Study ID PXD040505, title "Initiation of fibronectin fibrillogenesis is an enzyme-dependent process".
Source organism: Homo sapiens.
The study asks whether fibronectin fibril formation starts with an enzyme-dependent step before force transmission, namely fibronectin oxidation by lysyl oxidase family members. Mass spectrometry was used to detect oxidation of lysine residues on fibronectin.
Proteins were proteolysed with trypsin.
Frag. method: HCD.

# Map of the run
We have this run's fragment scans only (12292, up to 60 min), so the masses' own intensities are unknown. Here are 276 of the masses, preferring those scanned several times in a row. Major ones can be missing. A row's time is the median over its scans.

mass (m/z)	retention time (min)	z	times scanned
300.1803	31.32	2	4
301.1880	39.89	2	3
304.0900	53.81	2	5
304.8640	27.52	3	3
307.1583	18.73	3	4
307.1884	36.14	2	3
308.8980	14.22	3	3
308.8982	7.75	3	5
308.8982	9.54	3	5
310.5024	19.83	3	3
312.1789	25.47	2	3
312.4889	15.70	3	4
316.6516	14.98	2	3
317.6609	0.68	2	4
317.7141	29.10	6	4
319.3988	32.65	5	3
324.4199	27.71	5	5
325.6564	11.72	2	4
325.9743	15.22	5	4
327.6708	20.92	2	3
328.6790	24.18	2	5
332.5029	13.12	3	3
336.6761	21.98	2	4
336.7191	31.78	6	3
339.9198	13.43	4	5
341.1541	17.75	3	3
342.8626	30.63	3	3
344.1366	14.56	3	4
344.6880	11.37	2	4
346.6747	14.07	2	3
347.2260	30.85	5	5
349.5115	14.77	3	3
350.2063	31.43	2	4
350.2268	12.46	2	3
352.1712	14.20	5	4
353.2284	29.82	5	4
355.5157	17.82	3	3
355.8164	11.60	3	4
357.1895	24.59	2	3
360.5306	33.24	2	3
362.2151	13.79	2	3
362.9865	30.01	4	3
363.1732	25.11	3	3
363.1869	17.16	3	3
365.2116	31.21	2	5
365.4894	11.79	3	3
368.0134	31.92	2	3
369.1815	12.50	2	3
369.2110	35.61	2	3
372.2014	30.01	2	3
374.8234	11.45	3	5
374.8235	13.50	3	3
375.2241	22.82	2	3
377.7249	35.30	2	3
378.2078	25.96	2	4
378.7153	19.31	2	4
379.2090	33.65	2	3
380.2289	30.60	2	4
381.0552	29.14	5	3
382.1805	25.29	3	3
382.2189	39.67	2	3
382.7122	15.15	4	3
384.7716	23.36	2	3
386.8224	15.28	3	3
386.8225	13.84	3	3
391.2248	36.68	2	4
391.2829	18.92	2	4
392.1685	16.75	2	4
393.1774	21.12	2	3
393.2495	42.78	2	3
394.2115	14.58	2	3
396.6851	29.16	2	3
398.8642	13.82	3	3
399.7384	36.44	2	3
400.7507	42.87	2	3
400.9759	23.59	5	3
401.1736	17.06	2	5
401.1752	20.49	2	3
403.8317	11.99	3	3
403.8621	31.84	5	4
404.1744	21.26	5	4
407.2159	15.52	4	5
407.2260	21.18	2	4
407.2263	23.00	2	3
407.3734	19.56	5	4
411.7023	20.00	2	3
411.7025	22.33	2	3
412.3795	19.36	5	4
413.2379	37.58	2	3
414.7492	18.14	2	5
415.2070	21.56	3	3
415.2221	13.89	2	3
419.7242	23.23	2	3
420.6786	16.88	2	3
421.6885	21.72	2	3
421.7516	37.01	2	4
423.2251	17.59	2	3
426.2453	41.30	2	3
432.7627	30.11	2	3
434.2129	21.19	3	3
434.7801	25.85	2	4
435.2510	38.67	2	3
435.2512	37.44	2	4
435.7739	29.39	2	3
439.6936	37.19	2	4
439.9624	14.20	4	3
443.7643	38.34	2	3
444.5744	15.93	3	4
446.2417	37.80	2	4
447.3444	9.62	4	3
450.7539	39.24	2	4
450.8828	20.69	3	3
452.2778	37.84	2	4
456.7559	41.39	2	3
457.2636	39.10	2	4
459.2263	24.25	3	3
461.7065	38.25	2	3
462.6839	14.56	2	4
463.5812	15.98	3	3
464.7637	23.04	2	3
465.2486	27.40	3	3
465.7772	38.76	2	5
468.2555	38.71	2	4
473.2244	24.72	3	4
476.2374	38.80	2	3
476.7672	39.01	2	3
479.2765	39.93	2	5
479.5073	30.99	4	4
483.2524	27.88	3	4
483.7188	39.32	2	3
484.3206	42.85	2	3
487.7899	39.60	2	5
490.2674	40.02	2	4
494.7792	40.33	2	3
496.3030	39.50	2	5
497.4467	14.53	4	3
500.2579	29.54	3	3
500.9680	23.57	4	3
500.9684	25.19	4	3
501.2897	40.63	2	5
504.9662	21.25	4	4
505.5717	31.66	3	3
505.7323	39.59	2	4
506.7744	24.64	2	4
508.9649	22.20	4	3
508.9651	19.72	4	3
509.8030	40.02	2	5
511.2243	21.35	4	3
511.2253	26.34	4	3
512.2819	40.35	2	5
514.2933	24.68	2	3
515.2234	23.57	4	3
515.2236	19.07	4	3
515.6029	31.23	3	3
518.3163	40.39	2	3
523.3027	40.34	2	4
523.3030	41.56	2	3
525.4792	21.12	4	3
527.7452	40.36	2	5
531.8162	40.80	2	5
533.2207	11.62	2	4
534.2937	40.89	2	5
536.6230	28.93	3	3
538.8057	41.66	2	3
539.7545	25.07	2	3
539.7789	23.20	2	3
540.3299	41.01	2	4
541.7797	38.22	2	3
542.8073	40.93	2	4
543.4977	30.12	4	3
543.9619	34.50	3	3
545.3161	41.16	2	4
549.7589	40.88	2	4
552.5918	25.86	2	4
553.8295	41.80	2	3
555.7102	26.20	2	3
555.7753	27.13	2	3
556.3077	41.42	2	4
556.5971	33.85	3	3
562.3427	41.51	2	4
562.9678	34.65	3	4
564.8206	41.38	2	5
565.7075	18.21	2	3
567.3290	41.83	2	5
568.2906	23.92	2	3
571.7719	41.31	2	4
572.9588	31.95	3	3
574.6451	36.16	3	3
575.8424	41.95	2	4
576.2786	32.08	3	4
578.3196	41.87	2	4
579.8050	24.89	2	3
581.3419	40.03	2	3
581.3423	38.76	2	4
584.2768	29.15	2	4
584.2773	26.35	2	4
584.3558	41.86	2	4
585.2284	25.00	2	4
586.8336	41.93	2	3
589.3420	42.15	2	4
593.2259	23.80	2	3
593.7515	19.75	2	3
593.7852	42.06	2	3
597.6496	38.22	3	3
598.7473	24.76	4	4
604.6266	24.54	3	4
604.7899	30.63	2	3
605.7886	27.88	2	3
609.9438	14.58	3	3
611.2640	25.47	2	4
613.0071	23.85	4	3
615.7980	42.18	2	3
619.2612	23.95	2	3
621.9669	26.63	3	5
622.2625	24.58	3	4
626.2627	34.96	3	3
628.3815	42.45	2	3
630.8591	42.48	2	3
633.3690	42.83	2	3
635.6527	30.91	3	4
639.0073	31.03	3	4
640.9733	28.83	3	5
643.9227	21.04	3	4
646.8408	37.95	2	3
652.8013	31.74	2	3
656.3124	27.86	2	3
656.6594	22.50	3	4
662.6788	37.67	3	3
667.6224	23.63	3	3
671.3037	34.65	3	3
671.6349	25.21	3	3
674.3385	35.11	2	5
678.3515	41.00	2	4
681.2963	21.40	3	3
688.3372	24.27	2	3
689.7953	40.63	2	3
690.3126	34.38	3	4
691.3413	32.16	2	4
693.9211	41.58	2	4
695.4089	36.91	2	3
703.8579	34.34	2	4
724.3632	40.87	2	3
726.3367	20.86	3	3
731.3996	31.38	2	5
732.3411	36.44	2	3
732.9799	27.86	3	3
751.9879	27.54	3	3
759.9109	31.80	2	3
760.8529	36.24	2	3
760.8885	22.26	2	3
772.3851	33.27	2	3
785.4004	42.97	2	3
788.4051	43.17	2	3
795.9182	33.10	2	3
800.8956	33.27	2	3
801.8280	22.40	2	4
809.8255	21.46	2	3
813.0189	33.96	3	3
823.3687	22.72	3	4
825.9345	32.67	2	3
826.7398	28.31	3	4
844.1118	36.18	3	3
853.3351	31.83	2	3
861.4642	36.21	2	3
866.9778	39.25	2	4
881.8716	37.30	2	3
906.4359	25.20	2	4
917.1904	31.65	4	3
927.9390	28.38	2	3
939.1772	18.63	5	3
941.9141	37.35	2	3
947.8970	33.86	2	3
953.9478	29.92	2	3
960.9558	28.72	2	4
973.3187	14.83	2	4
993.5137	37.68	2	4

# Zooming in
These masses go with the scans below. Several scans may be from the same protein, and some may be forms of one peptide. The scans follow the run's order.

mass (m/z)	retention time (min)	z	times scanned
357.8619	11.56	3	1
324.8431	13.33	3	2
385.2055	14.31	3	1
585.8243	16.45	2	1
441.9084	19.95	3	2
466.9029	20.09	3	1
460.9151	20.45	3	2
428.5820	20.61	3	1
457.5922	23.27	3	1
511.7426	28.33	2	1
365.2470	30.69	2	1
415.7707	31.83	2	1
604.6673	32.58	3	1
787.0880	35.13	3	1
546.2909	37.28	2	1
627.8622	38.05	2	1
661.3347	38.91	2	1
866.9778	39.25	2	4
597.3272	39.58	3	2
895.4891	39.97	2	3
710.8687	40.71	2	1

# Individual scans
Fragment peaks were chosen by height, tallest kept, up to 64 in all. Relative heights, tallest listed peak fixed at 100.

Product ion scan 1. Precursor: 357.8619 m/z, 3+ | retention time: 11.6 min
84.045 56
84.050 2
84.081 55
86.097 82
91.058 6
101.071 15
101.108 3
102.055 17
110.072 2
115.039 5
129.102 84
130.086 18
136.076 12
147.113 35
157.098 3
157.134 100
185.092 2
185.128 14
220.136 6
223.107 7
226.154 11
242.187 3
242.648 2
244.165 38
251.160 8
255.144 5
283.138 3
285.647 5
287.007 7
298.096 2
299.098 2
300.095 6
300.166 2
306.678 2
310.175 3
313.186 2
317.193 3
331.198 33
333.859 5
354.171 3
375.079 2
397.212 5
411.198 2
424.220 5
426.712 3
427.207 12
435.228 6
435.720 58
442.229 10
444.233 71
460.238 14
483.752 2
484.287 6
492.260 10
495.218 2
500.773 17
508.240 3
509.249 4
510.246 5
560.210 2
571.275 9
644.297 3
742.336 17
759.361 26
Putative peptide: AIKGNQESPK (0.90)
Fragment ions:
157.134 a2
129.102 y1-H2O
86.097 Imm-L/I
444.233 y8^2+
435.720 y8-NH3^2+
84.045 Imm-E-H2O
84.081 Imm-K-NH3
244.165 y2
147.113 y1
331.198 y3
759.361 y7
130.086 y1-NH3
102.055 Imm-E
742.336 y7-NH3
500.773 y9^2+
101.071 Imm-Q
460.238 y4
185.128 b2
226.154 y2-H2O
442.229 y4-H2O
492.260 y9-NH3^2+
571.275 y5-NH3
484.287 b5
435.228 y8-H2O^2+
285.647 y5-H2O^2+
242.187 internal IK
101.108 Imm-K
157.098 y3-H2O^2+
242.648 b5^2+
300.166 internal KGN
185.092 internal SP
306.678 b6^2+
313.186 y3-H2O

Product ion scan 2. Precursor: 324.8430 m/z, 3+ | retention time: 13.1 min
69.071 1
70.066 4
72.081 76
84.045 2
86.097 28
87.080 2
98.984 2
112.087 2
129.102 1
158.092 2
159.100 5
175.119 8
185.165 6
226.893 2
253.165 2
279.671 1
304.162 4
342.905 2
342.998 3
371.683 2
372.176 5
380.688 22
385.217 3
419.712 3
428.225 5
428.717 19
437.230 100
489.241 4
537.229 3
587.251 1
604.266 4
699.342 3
Putative peptide: VLRDGQER (0.90)
Fragment ions:
437.230 y7^2+
72.081 Imm-V
86.097 Imm-L/I
380.688 y6^2+
428.717 y7-NH3^2+
175.119 y1
185.165 a2
372.176 y6-NH3^2+
428.225 y7-H2O^2+
489.241 y4
304.162 y2
604.266 y5
385.217 internal LRD
112.087 Imm-R-NH3
84.045 Imm-E-H2O
371.683 y6-H2O^2+
158.092 y1-NH3

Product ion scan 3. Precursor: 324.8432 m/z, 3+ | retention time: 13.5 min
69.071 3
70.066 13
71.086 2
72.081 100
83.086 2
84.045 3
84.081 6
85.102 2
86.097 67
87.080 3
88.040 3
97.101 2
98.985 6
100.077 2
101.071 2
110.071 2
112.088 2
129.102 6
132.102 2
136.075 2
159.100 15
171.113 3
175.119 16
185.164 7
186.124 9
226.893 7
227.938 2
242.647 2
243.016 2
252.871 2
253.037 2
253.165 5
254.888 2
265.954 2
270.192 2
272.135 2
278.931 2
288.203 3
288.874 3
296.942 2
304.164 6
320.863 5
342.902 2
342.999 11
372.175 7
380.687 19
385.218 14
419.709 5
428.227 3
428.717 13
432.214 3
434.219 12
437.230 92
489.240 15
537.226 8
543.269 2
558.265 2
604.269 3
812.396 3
Same precursor as scan 2 and at about the same time. Shared peaks include that scan's y1, y2, y4, y5, y6^2+ and y7^2+.
Putative peptide: VLRDGQER (0.90)
Fragment ions:
72.081 Imm-V
437.230 y7^2+
86.097 Imm-L/I
380.687 y6^2+
175.119 y1
489.240 y4
385.218 internal LRD
428.717 y7-NH3^2+
372.175 y6-NH3^2+
185.164 a2
304.164 y2
88.040 Imm-D
604.269 y5
428.227 y7-H2O^2+
84.045 Imm-E-H2O
112.088 Imm-R-NH3
101.071 Imm-Q
270.192 internal LR
242.647 b4^2+
272.135 internal RD

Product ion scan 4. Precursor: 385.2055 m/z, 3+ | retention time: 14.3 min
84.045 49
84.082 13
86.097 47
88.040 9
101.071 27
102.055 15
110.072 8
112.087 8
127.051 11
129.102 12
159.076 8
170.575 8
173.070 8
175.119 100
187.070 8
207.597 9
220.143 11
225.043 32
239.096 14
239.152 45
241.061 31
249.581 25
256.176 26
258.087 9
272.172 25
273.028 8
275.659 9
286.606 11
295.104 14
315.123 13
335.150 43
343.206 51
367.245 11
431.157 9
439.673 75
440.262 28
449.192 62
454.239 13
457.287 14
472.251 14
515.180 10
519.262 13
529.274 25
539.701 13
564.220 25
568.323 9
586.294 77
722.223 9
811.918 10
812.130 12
Putative peptide: VRPSQGGEAPR (0.99)
Fragment ions:
175.119 y1
586.294 y6
343.206 y3
84.045 Imm-E-H2O
239.152 b2-NH3
440.262 b4
101.071 Imm-Q
256.176 b2
272.172 y2
529.274 y5
102.055 Imm-E
472.251 y4
454.239 y4-H2O
519.262 y10-NH3^2+
275.659 b5-H2O^2+
568.323 b5
112.087 Imm-R-NH3

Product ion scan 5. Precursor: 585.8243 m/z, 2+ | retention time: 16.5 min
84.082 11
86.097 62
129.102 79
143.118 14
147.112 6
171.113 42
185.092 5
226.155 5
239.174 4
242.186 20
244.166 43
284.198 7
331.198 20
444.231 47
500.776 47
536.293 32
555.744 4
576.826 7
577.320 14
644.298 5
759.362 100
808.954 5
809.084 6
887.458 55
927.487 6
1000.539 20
Compared with scan 1, the neutral mass is about 99.07 Da heavier. The peaks in common include that scan's y1, y2, y3, y7, y8^2+ and y9^2+. Shifted by that mass: scan 1's b2 to 284.198 (b3 here).
Putative peptide: VAIKGNQESPK (0.99)
Fragment ions:
759.362 y7
129.102 y1-H2O
86.097 Imm-L/I
887.458 y8
444.231 y8^2+
500.776 y9^2+
244.166 y2
171.113 b2
536.293 y10^2+
331.198 y3
242.186 internal IK
1000.539 y9
143.118 a2
577.320 precursor-NH3^2+
84.082 Imm-K-NH3
576.826 precursor-H2O^2+
284.198 b3
927.487 b9
147.112 y1
226.155 b5-H2O^2+
185.092 internal SP

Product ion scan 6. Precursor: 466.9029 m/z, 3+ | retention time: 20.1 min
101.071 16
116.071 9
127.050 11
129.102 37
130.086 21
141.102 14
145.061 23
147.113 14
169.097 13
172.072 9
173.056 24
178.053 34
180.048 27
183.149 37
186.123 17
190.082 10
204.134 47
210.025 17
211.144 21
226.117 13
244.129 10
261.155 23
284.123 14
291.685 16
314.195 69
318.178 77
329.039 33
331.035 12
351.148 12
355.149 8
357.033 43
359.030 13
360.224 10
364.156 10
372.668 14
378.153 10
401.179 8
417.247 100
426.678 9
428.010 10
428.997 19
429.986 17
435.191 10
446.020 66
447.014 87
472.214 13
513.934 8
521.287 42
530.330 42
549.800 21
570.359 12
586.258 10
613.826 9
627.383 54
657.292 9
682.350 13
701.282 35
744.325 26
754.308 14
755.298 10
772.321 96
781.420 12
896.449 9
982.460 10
Putative peptide: none found

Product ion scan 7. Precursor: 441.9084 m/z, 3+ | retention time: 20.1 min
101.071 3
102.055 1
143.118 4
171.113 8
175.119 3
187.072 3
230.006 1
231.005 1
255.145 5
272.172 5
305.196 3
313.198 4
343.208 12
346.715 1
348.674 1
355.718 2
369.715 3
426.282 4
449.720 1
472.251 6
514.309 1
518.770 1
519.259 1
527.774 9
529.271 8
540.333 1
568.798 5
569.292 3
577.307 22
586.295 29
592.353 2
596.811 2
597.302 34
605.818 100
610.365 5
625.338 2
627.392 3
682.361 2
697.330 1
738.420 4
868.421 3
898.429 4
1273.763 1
Against scan 4, the neutral mass is about 170.11 Da heavier. The peaks in common include scan 4's y1, y2, y3, y4, y5 and y6. Shifted by that mass: scan 4's b2 to 426.282 (b4 here), b4 to 610.365 (b6 here), b5 to 738.420 (b7 here).
Putative peptide: LGVRPSQGGEAPR (0.99)
Fragment ions:
605.818 y12^2+
597.302 y12-NH3^2+
586.295 y6
577.307 y11^2+
343.208 y3
527.774 y10^2+
171.113 b2
529.271 y5
472.251 y4
568.798 y11-NH3^2+
272.172 y2
610.365 b6
255.145 y2-NH3
898.429 y9
143.118 a2
426.282 b4
313.198 internal GVR
738.420 b7
175.119 y1
187.072 internal GE
101.071 Imm-Q
369.715 b7^2+
592.353 b6-H2O
596.811 y12-H2O^2+
519.259 y10-NH3^2+
348.674 y7-H2O^2+
697.330 y7-NH3
449.720 y9^2+
102.055 Imm-E
518.770 y10-H2O^2+

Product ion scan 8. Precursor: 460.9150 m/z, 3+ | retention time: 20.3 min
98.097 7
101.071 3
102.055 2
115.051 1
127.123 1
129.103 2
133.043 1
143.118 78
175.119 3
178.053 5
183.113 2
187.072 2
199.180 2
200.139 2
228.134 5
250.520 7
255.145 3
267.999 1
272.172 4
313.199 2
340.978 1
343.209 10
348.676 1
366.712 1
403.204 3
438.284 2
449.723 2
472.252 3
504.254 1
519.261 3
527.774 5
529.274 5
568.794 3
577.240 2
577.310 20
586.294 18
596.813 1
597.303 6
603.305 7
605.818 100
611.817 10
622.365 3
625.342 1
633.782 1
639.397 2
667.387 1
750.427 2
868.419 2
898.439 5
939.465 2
Against scan 7, this peptide measures about 57.02 Da heavier. Shared peaks include scan 7's y4, y5, y6, y9, y9^2+, y10^2+, y11^2+ and y12^2+. Moved by the same mass: that scan's b2 to 228.134, b6 to 667.387.
Putative peptide: (cam)-LGVRPSQGGEAPR (0.85) or none of these (0.15)
Fragment ions:
605.818 y12^2+
143.118 a1
577.310 y11^2+
586.294 y6
343.209 y3
597.303 y12-NH3^2+
527.774 y10^2+
228.134 b2
529.274 y5
898.439 y9
272.172 y2
472.252 y4
101.071 Imm-Q
255.145 y2-NH3
519.261 y10-NH3^2+
568.794 y11-NH3^2+
175.119 y1
200.139 a2
313.199 internal GVR
639.397 a6
449.723 y9^2+
102.055 Imm-E
187.072 internal GE
596.813 y12-H2O^2+
348.676 y7-H2O^2+
667.387 b6
115.051 internal GG

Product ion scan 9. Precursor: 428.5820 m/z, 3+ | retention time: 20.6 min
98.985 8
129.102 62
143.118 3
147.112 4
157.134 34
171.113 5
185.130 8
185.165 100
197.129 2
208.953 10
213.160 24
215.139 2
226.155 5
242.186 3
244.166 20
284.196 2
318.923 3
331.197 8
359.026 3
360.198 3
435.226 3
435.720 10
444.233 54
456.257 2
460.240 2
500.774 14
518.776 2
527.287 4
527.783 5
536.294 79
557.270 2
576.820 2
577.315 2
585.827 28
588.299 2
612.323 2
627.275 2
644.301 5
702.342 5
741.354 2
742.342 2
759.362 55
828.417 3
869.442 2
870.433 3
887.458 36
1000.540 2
Against scan 5, the neutral mass is about 113.09 Da heavier. Shared peaks include scan 5's y2, y3, y7, y8, y8^2+, y9, y9^2+ and y10^2+. Shifted by that mass: that scan's b2 to 284.196 (b3 here).
Putative peptide: LVAIKGNQESPK (0.99)
Fragment ions:
185.165 a2
536.294 y10^2+
129.102 y1-H2O
759.362 y7
444.233 y8^2+
887.458 y8
157.134 internal AI-CO
585.827 y11^2+
213.160 b2
244.166 y2
500.774 y9^2+
435.720 y8-NH3^2+
331.197 y3
185.130 internal AI
226.155 y2-H2O
527.783 y10-NH3^2+
702.342 y6
171.113 internal VA
147.112 y1
527.287 y10-H2O^2+
242.186 internal IK
435.226 y8-H2O^2+
870.433 y8-NH3
143.118 internal VA-CO
1000.540 y9
741.354 y7-H2O
284.196 b3
588.299 y5
577.315 y11-NH3^2+
576.820 y11-H2O^2+
742.342 y7-NH3
460.240 y4
869.442 y8-H2O

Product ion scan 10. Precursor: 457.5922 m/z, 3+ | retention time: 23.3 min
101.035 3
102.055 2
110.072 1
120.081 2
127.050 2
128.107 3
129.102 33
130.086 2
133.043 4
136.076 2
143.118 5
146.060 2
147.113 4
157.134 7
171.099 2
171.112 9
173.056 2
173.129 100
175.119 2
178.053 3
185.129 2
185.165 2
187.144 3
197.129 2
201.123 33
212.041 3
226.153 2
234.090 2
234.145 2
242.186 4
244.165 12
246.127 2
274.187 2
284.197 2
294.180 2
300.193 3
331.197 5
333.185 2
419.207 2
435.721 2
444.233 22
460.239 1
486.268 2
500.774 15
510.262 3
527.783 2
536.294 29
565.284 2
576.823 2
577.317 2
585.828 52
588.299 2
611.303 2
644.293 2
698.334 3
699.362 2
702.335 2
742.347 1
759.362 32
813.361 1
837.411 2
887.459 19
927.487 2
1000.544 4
Relative to scan 9, the neutral mass is about 87.03 Da heavier. Recurring here: scan 9's y6, y7, y8, y8^2+, y9, y9^2+, y10^2+ and y11^2+. Moved by the same mass: scan 9's b2 to 300.193 (b3 here).
Putative peptide: SLVAIKGNQESPK (0.99)
Fragment ions:
173.129 a2
585.828 y11^2+
201.123 b2
129.102 y1-H2O
759.362 y7
536.294 y10^2+
444.233 y8^2+
887.459 y8
500.774 y9^2+
244.165 y2
171.112 internal VA
157.134 internal AI-CO
143.118 internal VA-CO
331.197 y3
242.186 internal IK
147.113 y1
1000.544 y9
300.193 b3
435.721 y8-NH3^2+
284.197 internal LVA
702.335 y6
576.823 y11-H2O^2+
226.153 y2-H2O
577.317 y11-NH3^2+
185.129 internal AI
102.055 Imm-E
527.783 y10-NH3^2+
588.299 y5
130.086 y1-NH3
460.239 y4

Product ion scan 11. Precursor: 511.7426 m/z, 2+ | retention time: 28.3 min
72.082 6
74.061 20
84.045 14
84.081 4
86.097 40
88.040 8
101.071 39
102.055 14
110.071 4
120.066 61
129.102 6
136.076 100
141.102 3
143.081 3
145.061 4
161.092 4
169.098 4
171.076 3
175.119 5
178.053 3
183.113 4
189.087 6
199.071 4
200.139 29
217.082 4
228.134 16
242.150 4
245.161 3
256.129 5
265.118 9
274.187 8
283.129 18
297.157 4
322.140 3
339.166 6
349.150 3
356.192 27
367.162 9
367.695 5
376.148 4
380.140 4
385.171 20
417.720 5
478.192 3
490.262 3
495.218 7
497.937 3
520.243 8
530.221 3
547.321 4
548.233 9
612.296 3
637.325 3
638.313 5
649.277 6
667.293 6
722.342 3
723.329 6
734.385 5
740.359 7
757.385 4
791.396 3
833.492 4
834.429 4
Putative peptide: NLQPASEYT (0.95)
Fragment ions:
136.076 Imm-Y
120.066 y1
86.097 Imm-L/I
101.071 Imm-Q
200.139 a2
356.192 b3
74.061 Imm-T
385.171 internal PASE
283.129 y2
228.134 b2
102.055 y1-H2O
84.045 Imm-E-H2O
265.118 y2-H2O
548.233 internal PASEY
740.359 b7
189.087 internal SE-CO
649.277 y6-H2O
667.293 y6
339.166 b3-NH3
723.329 b7-NH3
256.129 internal PAS
169.098 internal PA
199.071 internal SE-H2O
217.082 internal SE
242.150 internal LQ
297.157 internal QPA
722.342 b7-H2O
141.102 internal PA-CO

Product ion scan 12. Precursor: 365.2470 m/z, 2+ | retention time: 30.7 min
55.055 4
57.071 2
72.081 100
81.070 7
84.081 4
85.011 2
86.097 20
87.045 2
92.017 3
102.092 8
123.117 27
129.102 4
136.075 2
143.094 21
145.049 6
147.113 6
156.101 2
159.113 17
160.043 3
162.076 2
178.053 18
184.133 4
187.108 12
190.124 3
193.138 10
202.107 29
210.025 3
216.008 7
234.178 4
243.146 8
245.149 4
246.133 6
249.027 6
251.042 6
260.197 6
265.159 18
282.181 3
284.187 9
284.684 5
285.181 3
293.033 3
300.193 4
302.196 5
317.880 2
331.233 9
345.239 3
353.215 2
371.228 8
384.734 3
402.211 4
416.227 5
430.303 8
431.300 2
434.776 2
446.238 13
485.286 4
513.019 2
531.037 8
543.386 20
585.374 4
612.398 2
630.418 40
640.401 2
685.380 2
Putative peptide: VSLVAIK (0.99)
Fragment ions:
72.081 Imm-V
630.418 y6
543.386 y5
86.097 Imm-L/I
159.113 a2
187.108 b2
331.233 y3
371.228 internal SLVA
430.303 y4
260.197 y2
147.113 y1
300.193 b3
84.081 Imm-K-NH3
129.102 y1-H2O
282.181 b3-H2O

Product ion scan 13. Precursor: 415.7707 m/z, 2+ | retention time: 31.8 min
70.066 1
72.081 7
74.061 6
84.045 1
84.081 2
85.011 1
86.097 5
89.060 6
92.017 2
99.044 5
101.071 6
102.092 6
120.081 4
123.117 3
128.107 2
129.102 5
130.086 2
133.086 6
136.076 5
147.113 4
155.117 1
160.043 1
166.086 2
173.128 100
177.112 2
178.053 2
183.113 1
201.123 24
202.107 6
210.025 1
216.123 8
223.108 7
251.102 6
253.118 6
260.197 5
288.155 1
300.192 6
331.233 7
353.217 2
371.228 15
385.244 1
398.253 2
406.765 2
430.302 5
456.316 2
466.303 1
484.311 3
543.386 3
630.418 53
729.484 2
Relative to scan 12, this peptide measures about 101.05 Da heavier. Recurring here: scan 12's y1, y2, y3, y4, y5 and y6. Moved by the same mass: that scan's b2 to 288.155 (b3 here).
Putative peptide: TVSLVAIK (0.99)
Fragment ions:
173.128 a2
630.418 y6
201.123 b2
371.228 internal SLVA
331.233 y3
72.081 Imm-V
74.061 a1
300.192 internal VSL
86.097 Imm-L/I
260.197 y2
430.302 y4
129.102 y1-H2O
147.113 y1
543.386 y5
84.081 Imm-K-NH3
729.484 y7
130.086 y1-NH3
406.765 precursor-H2O^2+
183.113 b2-H2O
288.155 b3

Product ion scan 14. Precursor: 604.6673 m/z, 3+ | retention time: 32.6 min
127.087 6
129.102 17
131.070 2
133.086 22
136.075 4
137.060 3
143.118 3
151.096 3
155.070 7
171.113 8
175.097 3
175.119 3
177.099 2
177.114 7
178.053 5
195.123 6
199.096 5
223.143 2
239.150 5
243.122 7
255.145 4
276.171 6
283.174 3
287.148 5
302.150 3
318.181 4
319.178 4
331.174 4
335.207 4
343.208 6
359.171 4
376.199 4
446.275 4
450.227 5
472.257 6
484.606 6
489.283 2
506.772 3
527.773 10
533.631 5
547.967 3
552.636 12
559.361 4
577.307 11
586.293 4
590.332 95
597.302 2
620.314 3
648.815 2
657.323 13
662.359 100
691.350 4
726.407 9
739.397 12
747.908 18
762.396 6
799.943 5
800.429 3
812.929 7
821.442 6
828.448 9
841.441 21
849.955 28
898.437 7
Compared with scan 8, this peptide measures about 431.26 Da heavier. The peaks in common include scan 8's y1, y3, y6, y9, y10^2+ and y11^2+. Shifted by that mass, divided by the ion's charge: that scan's y12^2+ to 821.442 (y15^2+ here).
Putative peptide: IGFK(carb)LGVRPSQGGEAPR (0.90)
Fragment ions:
662.359 y13^2+
849.955 y16^2+
841.441 y16-NH3^2+
747.908 y14^2+
739.397 y14-NH3^2+
577.307 y11^2+
527.773 y10^2+
171.113 b2
898.437 y9
812.929 y15-NH3^2+
762.396 b15-NH3^2+
821.442 y15^2+
343.208 y3
376.199 internal GFK(carb)
318.181 b3
586.293 y6
255.145 y2-NH3
319.178 internal FK(carb)
175.119 y1
143.118 a2
547.967 y15^3+
489.283 b4
597.302 y12-NH3^2+

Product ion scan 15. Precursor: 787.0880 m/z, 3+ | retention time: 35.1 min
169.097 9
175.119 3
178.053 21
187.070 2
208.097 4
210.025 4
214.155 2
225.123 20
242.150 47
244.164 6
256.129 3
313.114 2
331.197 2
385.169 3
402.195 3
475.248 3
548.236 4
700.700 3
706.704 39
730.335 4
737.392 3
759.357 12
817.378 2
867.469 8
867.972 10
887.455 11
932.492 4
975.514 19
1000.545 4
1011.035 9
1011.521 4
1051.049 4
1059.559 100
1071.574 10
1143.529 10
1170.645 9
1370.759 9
Relative to scan 10, this peptide measures about 988.49 Da heavier. Recurring here: scan 10's y2, y3, y7, y8 and y9.
Putative peptide: LQPASEYTVSLVAIKGNQESPK (0.99)
Fragment ions:
1059.559 y20^2+
242.150 b2
706.704 y20^3+
225.123 b2-NH3
975.514 y18^2+
759.357 y7
887.455 y8
867.972 y16^2+ iso1
1071.574 y10
1370.759 y13
169.097 internal PA
1170.645 y11
1011.035 y19^2+
867.469 y16^2+
244.164 y2
1051.049 y20-NH3^2+
1000.545 y9
548.236 internal PASEY
385.169 internal PASE
256.129 internal PAS
331.197 y3
214.155 a2

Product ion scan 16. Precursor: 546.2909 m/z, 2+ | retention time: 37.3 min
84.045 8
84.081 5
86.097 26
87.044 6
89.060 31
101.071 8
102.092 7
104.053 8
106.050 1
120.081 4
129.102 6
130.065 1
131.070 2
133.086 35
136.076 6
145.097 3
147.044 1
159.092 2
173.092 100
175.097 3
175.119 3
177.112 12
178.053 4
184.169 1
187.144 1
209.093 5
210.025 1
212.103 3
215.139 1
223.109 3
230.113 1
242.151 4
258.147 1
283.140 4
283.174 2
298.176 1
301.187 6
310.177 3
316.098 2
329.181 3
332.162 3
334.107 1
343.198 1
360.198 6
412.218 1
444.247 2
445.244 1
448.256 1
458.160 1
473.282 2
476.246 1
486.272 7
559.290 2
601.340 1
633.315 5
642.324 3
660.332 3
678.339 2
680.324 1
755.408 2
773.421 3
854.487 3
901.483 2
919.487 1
Putative peptide: ATGVFTTLQPG (0.99)
Fragment ions:
173.092 b2
86.097 Imm-L/I
84.045 Imm-Q-NH3
101.071 Imm-Q
301.187 a4
283.140 y3-H2O
242.151 internal LQ
120.081 Imm-F
145.097 a2
660.332 b7-H2O
773.421 b8-H2O
329.181 b4
212.103 b3-H2O
559.290 b6-H2O
444.247 internal TTLQ
901.483 b9-H2O
678.339 b7
230.113 b3
215.139 internal TL
919.487 b9
343.198 internal TLQ
187.144 internal TL-CO
448.256 a5
258.147 internal TGV
476.246 b5

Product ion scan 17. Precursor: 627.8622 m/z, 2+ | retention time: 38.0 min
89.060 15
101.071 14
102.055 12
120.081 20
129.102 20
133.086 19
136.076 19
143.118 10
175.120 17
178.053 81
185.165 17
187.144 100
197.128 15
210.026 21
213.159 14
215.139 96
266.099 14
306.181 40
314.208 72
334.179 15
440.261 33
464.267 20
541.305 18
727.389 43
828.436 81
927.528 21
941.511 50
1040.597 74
Putative peptide: TIVITWTPAPR (0.99)
Fragment ions:
187.144 a2
215.139 b2
828.436 y7
1040.597 y9
314.208 b3
941.511 y8
727.389 y6
440.261 y4
541.305 y5
185.165 internal IV-CO
175.120 y1
197.128 b2-H2O
213.159 internal IV

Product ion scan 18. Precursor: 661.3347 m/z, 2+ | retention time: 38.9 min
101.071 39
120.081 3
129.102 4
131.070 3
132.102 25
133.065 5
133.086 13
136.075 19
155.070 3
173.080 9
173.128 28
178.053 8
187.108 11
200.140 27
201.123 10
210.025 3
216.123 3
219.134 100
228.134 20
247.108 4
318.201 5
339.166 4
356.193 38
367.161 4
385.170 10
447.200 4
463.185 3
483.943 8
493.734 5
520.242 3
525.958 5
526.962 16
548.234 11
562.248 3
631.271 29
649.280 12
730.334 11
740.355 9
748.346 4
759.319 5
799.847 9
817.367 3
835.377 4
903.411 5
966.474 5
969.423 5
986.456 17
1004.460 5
Relative to scan 11, the neutral mass is about 299.18 Da heavier. The peaks in common include scan 11's b2, b3 and b7. Shifted by that mass: scan 11's y6 to 966.474 (y9 here).
Putative peptide: NLQPASEYTVSL (0.99)
Fragment ions:
219.134 y2
101.071 Imm-Q
356.193 b3
200.140 a2
132.102 y1
228.134 b2
136.075 Imm-Y
986.456 b9-H2O
649.280 internal PASEYT
548.234 internal PASEY
187.108 internal VS
385.170 internal PASE
201.123 y2-H2O
740.355 b7
318.201 y3
903.411 b8
966.474 y9
1004.460 b9
339.166 b3-NH3

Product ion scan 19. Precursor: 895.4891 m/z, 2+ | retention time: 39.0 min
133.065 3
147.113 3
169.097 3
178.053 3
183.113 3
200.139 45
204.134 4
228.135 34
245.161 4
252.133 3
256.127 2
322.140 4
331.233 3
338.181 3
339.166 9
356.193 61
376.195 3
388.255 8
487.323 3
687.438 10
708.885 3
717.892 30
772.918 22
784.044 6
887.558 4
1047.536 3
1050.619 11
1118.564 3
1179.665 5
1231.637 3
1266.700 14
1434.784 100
Putative peptide: not identified

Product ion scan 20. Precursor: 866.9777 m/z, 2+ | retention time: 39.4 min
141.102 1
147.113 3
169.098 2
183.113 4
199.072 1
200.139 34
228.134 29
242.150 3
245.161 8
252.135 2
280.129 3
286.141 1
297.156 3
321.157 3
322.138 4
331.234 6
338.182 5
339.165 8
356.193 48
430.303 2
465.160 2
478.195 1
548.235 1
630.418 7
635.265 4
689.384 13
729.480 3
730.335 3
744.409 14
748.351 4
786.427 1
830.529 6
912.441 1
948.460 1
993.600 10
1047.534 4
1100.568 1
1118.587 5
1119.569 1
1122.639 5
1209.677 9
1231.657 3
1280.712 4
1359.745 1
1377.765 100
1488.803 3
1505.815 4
Against scan 18, this peptide measures about 411.29 Da heavier. The peaks in common include that scan's b2 and b3. Moved by the same mass: that scan's y2 to 630.418 (y6 here), y3 to 729.480 (y7 here), y9 to 1377.765 (y13 here).
Putative peptide: NLQPASEYTVSLVAIK (0.99)
Fragment ions:
1377.765 y13
356.193 b3
200.139 a2
228.134 b2
744.409 y14-H2O^2+
689.384 y13^2+
993.600 y9
1209.677 y11
339.165 b3-NH3
630.418 y6
331.234 y3
830.529 y8
338.182 b3-H2O
1122.639 y10
1280.712 y12
1505.815 y14
242.150 internal LQ
147.113 y1
729.480 y7
297.156 internal QPA
1488.803 y14-NH3
430.303 y4
169.098 internal PA
141.102 internal PA-CO
1359.745 y13-H2O
548.235 internal PASEY

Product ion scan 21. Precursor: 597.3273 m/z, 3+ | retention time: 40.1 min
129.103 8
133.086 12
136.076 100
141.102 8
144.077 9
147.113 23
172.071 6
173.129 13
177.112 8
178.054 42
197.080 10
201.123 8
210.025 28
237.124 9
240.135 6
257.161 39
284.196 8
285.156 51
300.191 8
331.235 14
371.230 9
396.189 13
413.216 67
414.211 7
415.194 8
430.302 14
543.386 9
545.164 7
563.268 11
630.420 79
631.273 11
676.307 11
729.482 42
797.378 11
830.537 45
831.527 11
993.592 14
Relative to scan 20, this peptide measures about 57.02 Da heavier. Shared peaks include scan 20's y1, y3, y4, y6, y7, y8 and y9. Shifted by that mass: scan 20's b2 to 285.156, b3 to 413.216.
Putative peptide: (cam)-NLQPASEYTVSLVAIK (0.85) or none of these (0.15)
Fragment ions:
136.076 Imm-Y
630.420 y6
413.216 b3
285.156 b2
830.537 y8
729.482 y7
257.161 a2
147.113 y1
993.592 y9
331.235 y3
430.302 y4
396.189 b3-NH3
173.129 internal TV-CO
797.378 b7
144.077 a1
371.230 internal SLVA
543.386 y5
129.103 y1-H2O
284.196 internal LVA
201.123 internal TV
300.191 internal VSL
172.071 b1

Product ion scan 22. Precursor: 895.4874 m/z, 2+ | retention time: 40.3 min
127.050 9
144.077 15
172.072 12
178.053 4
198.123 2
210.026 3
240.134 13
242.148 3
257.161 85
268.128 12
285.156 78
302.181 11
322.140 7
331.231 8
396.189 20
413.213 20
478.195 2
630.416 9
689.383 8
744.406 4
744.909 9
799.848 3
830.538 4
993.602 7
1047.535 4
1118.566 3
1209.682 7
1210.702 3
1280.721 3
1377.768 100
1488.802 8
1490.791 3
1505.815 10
Same neutral mass as scan 21, at another charge and at about the same time. Recurring here: that scan's b1, b2, b3, y3, y6, y8 and y9.
Putative peptide: (cam)-NLQPASEYTVSLVAIK (0.70) or none of these (0.30)
Fragment ions:
1377.768 y13
257.161 a2
285.156 b2
413.213 b3
396.189 b3-NH3
144.077 a1
268.128 b2-NH3
172.072 b1
1505.815 y14
744.909 y14-NH3^2+
630.416 y6
689.383 y13^2+
1488.802 y14-NH3
331.231 y3
1209.682 y11
993.602 y9
744.406 y14-H2O^2+
830.538 y8
1280.721 y12
242.148 internal LQ

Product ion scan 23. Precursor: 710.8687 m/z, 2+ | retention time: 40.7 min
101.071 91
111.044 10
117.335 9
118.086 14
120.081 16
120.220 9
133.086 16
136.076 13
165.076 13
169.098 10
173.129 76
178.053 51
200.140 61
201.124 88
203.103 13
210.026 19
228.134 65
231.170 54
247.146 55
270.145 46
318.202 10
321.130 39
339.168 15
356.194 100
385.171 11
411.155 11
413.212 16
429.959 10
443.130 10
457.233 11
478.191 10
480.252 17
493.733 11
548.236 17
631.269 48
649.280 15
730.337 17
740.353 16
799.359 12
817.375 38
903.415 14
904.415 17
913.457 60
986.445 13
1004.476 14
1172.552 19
Against scan 18, this peptide measures about 99.07 Da heavier. Recurring here: that scan's b2, b3, b7, b8 and b9. Moved by the same mass: scan 18's y1 to 231.170 (y2 here), y2 to 318.202 (y3 here).
Putative peptide: NLQPASEYTVSLV (0.99)
Fragment ions:
356.194 b3
101.071 Imm-Q
228.134 b2
200.140 a2
231.170 y2
1172.552 b11-H2O
548.236 internal PASEY
740.353 b7
339.168 b3-NH3
649.280 internal PASEYT
903.415 b8
118.086 y1
1004.476 b9
986.445 b9-H2O
136.076 Imm-Y
385.171 internal PASE
318.202 y3

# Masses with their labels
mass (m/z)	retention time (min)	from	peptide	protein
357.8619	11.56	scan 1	AIKGNQESPK	FN1
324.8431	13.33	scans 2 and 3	VLRDGQER	FN1
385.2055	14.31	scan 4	VRPSQGGEAPR	FN1
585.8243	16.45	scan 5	VAIKGNQESPK	FN1
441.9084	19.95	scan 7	LGVRPSQGGEAPR	FN1
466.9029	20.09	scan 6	unassigned	-
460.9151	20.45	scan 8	(cam)-LGVRPSQGGEAPR	FN1
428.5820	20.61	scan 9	LVAIKGNQESPK	FN1
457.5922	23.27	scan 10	SLVAIKGNQESPK	FN1
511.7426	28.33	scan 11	NLQPASEYT	FN1
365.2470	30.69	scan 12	VSLVAIK	FN1
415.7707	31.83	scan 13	TVSLVAIK	FN1
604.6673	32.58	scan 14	IGFK(carb)LGVRPSQGGEAPR	FN1
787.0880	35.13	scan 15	LQPASEYTVSLVAIKGNQESPK	FN1
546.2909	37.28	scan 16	ATGVFTTLQPG	FN1
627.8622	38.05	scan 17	TIVITWTPAPR	FN1
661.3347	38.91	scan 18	NLQPASEYTVSL	FN1
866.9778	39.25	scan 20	NLQPASEYTVSLVAIK	FN1
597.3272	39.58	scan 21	(cam)-NLQPASEYTVSLVAIK	FN1
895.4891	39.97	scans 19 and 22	(cam)-NLQPASEYTVSLVAIK (uncertain)	FN1, if the peptide is right
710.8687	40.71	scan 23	NLQPASEYTVSLV	FN1

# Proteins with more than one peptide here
- Scans 1, 2, 3, 4, 5, 7, 8, 9, 10, 11, 12, 13, 14, 15, 16, 17, 18, 20, 21 and 23: 17 peptides of Fibronectin (FN1, P02751). These scans cover residues 1055-1088, 1102-1129 and 1155-1162 of its 2477 residues. Scan 22 may belong here too.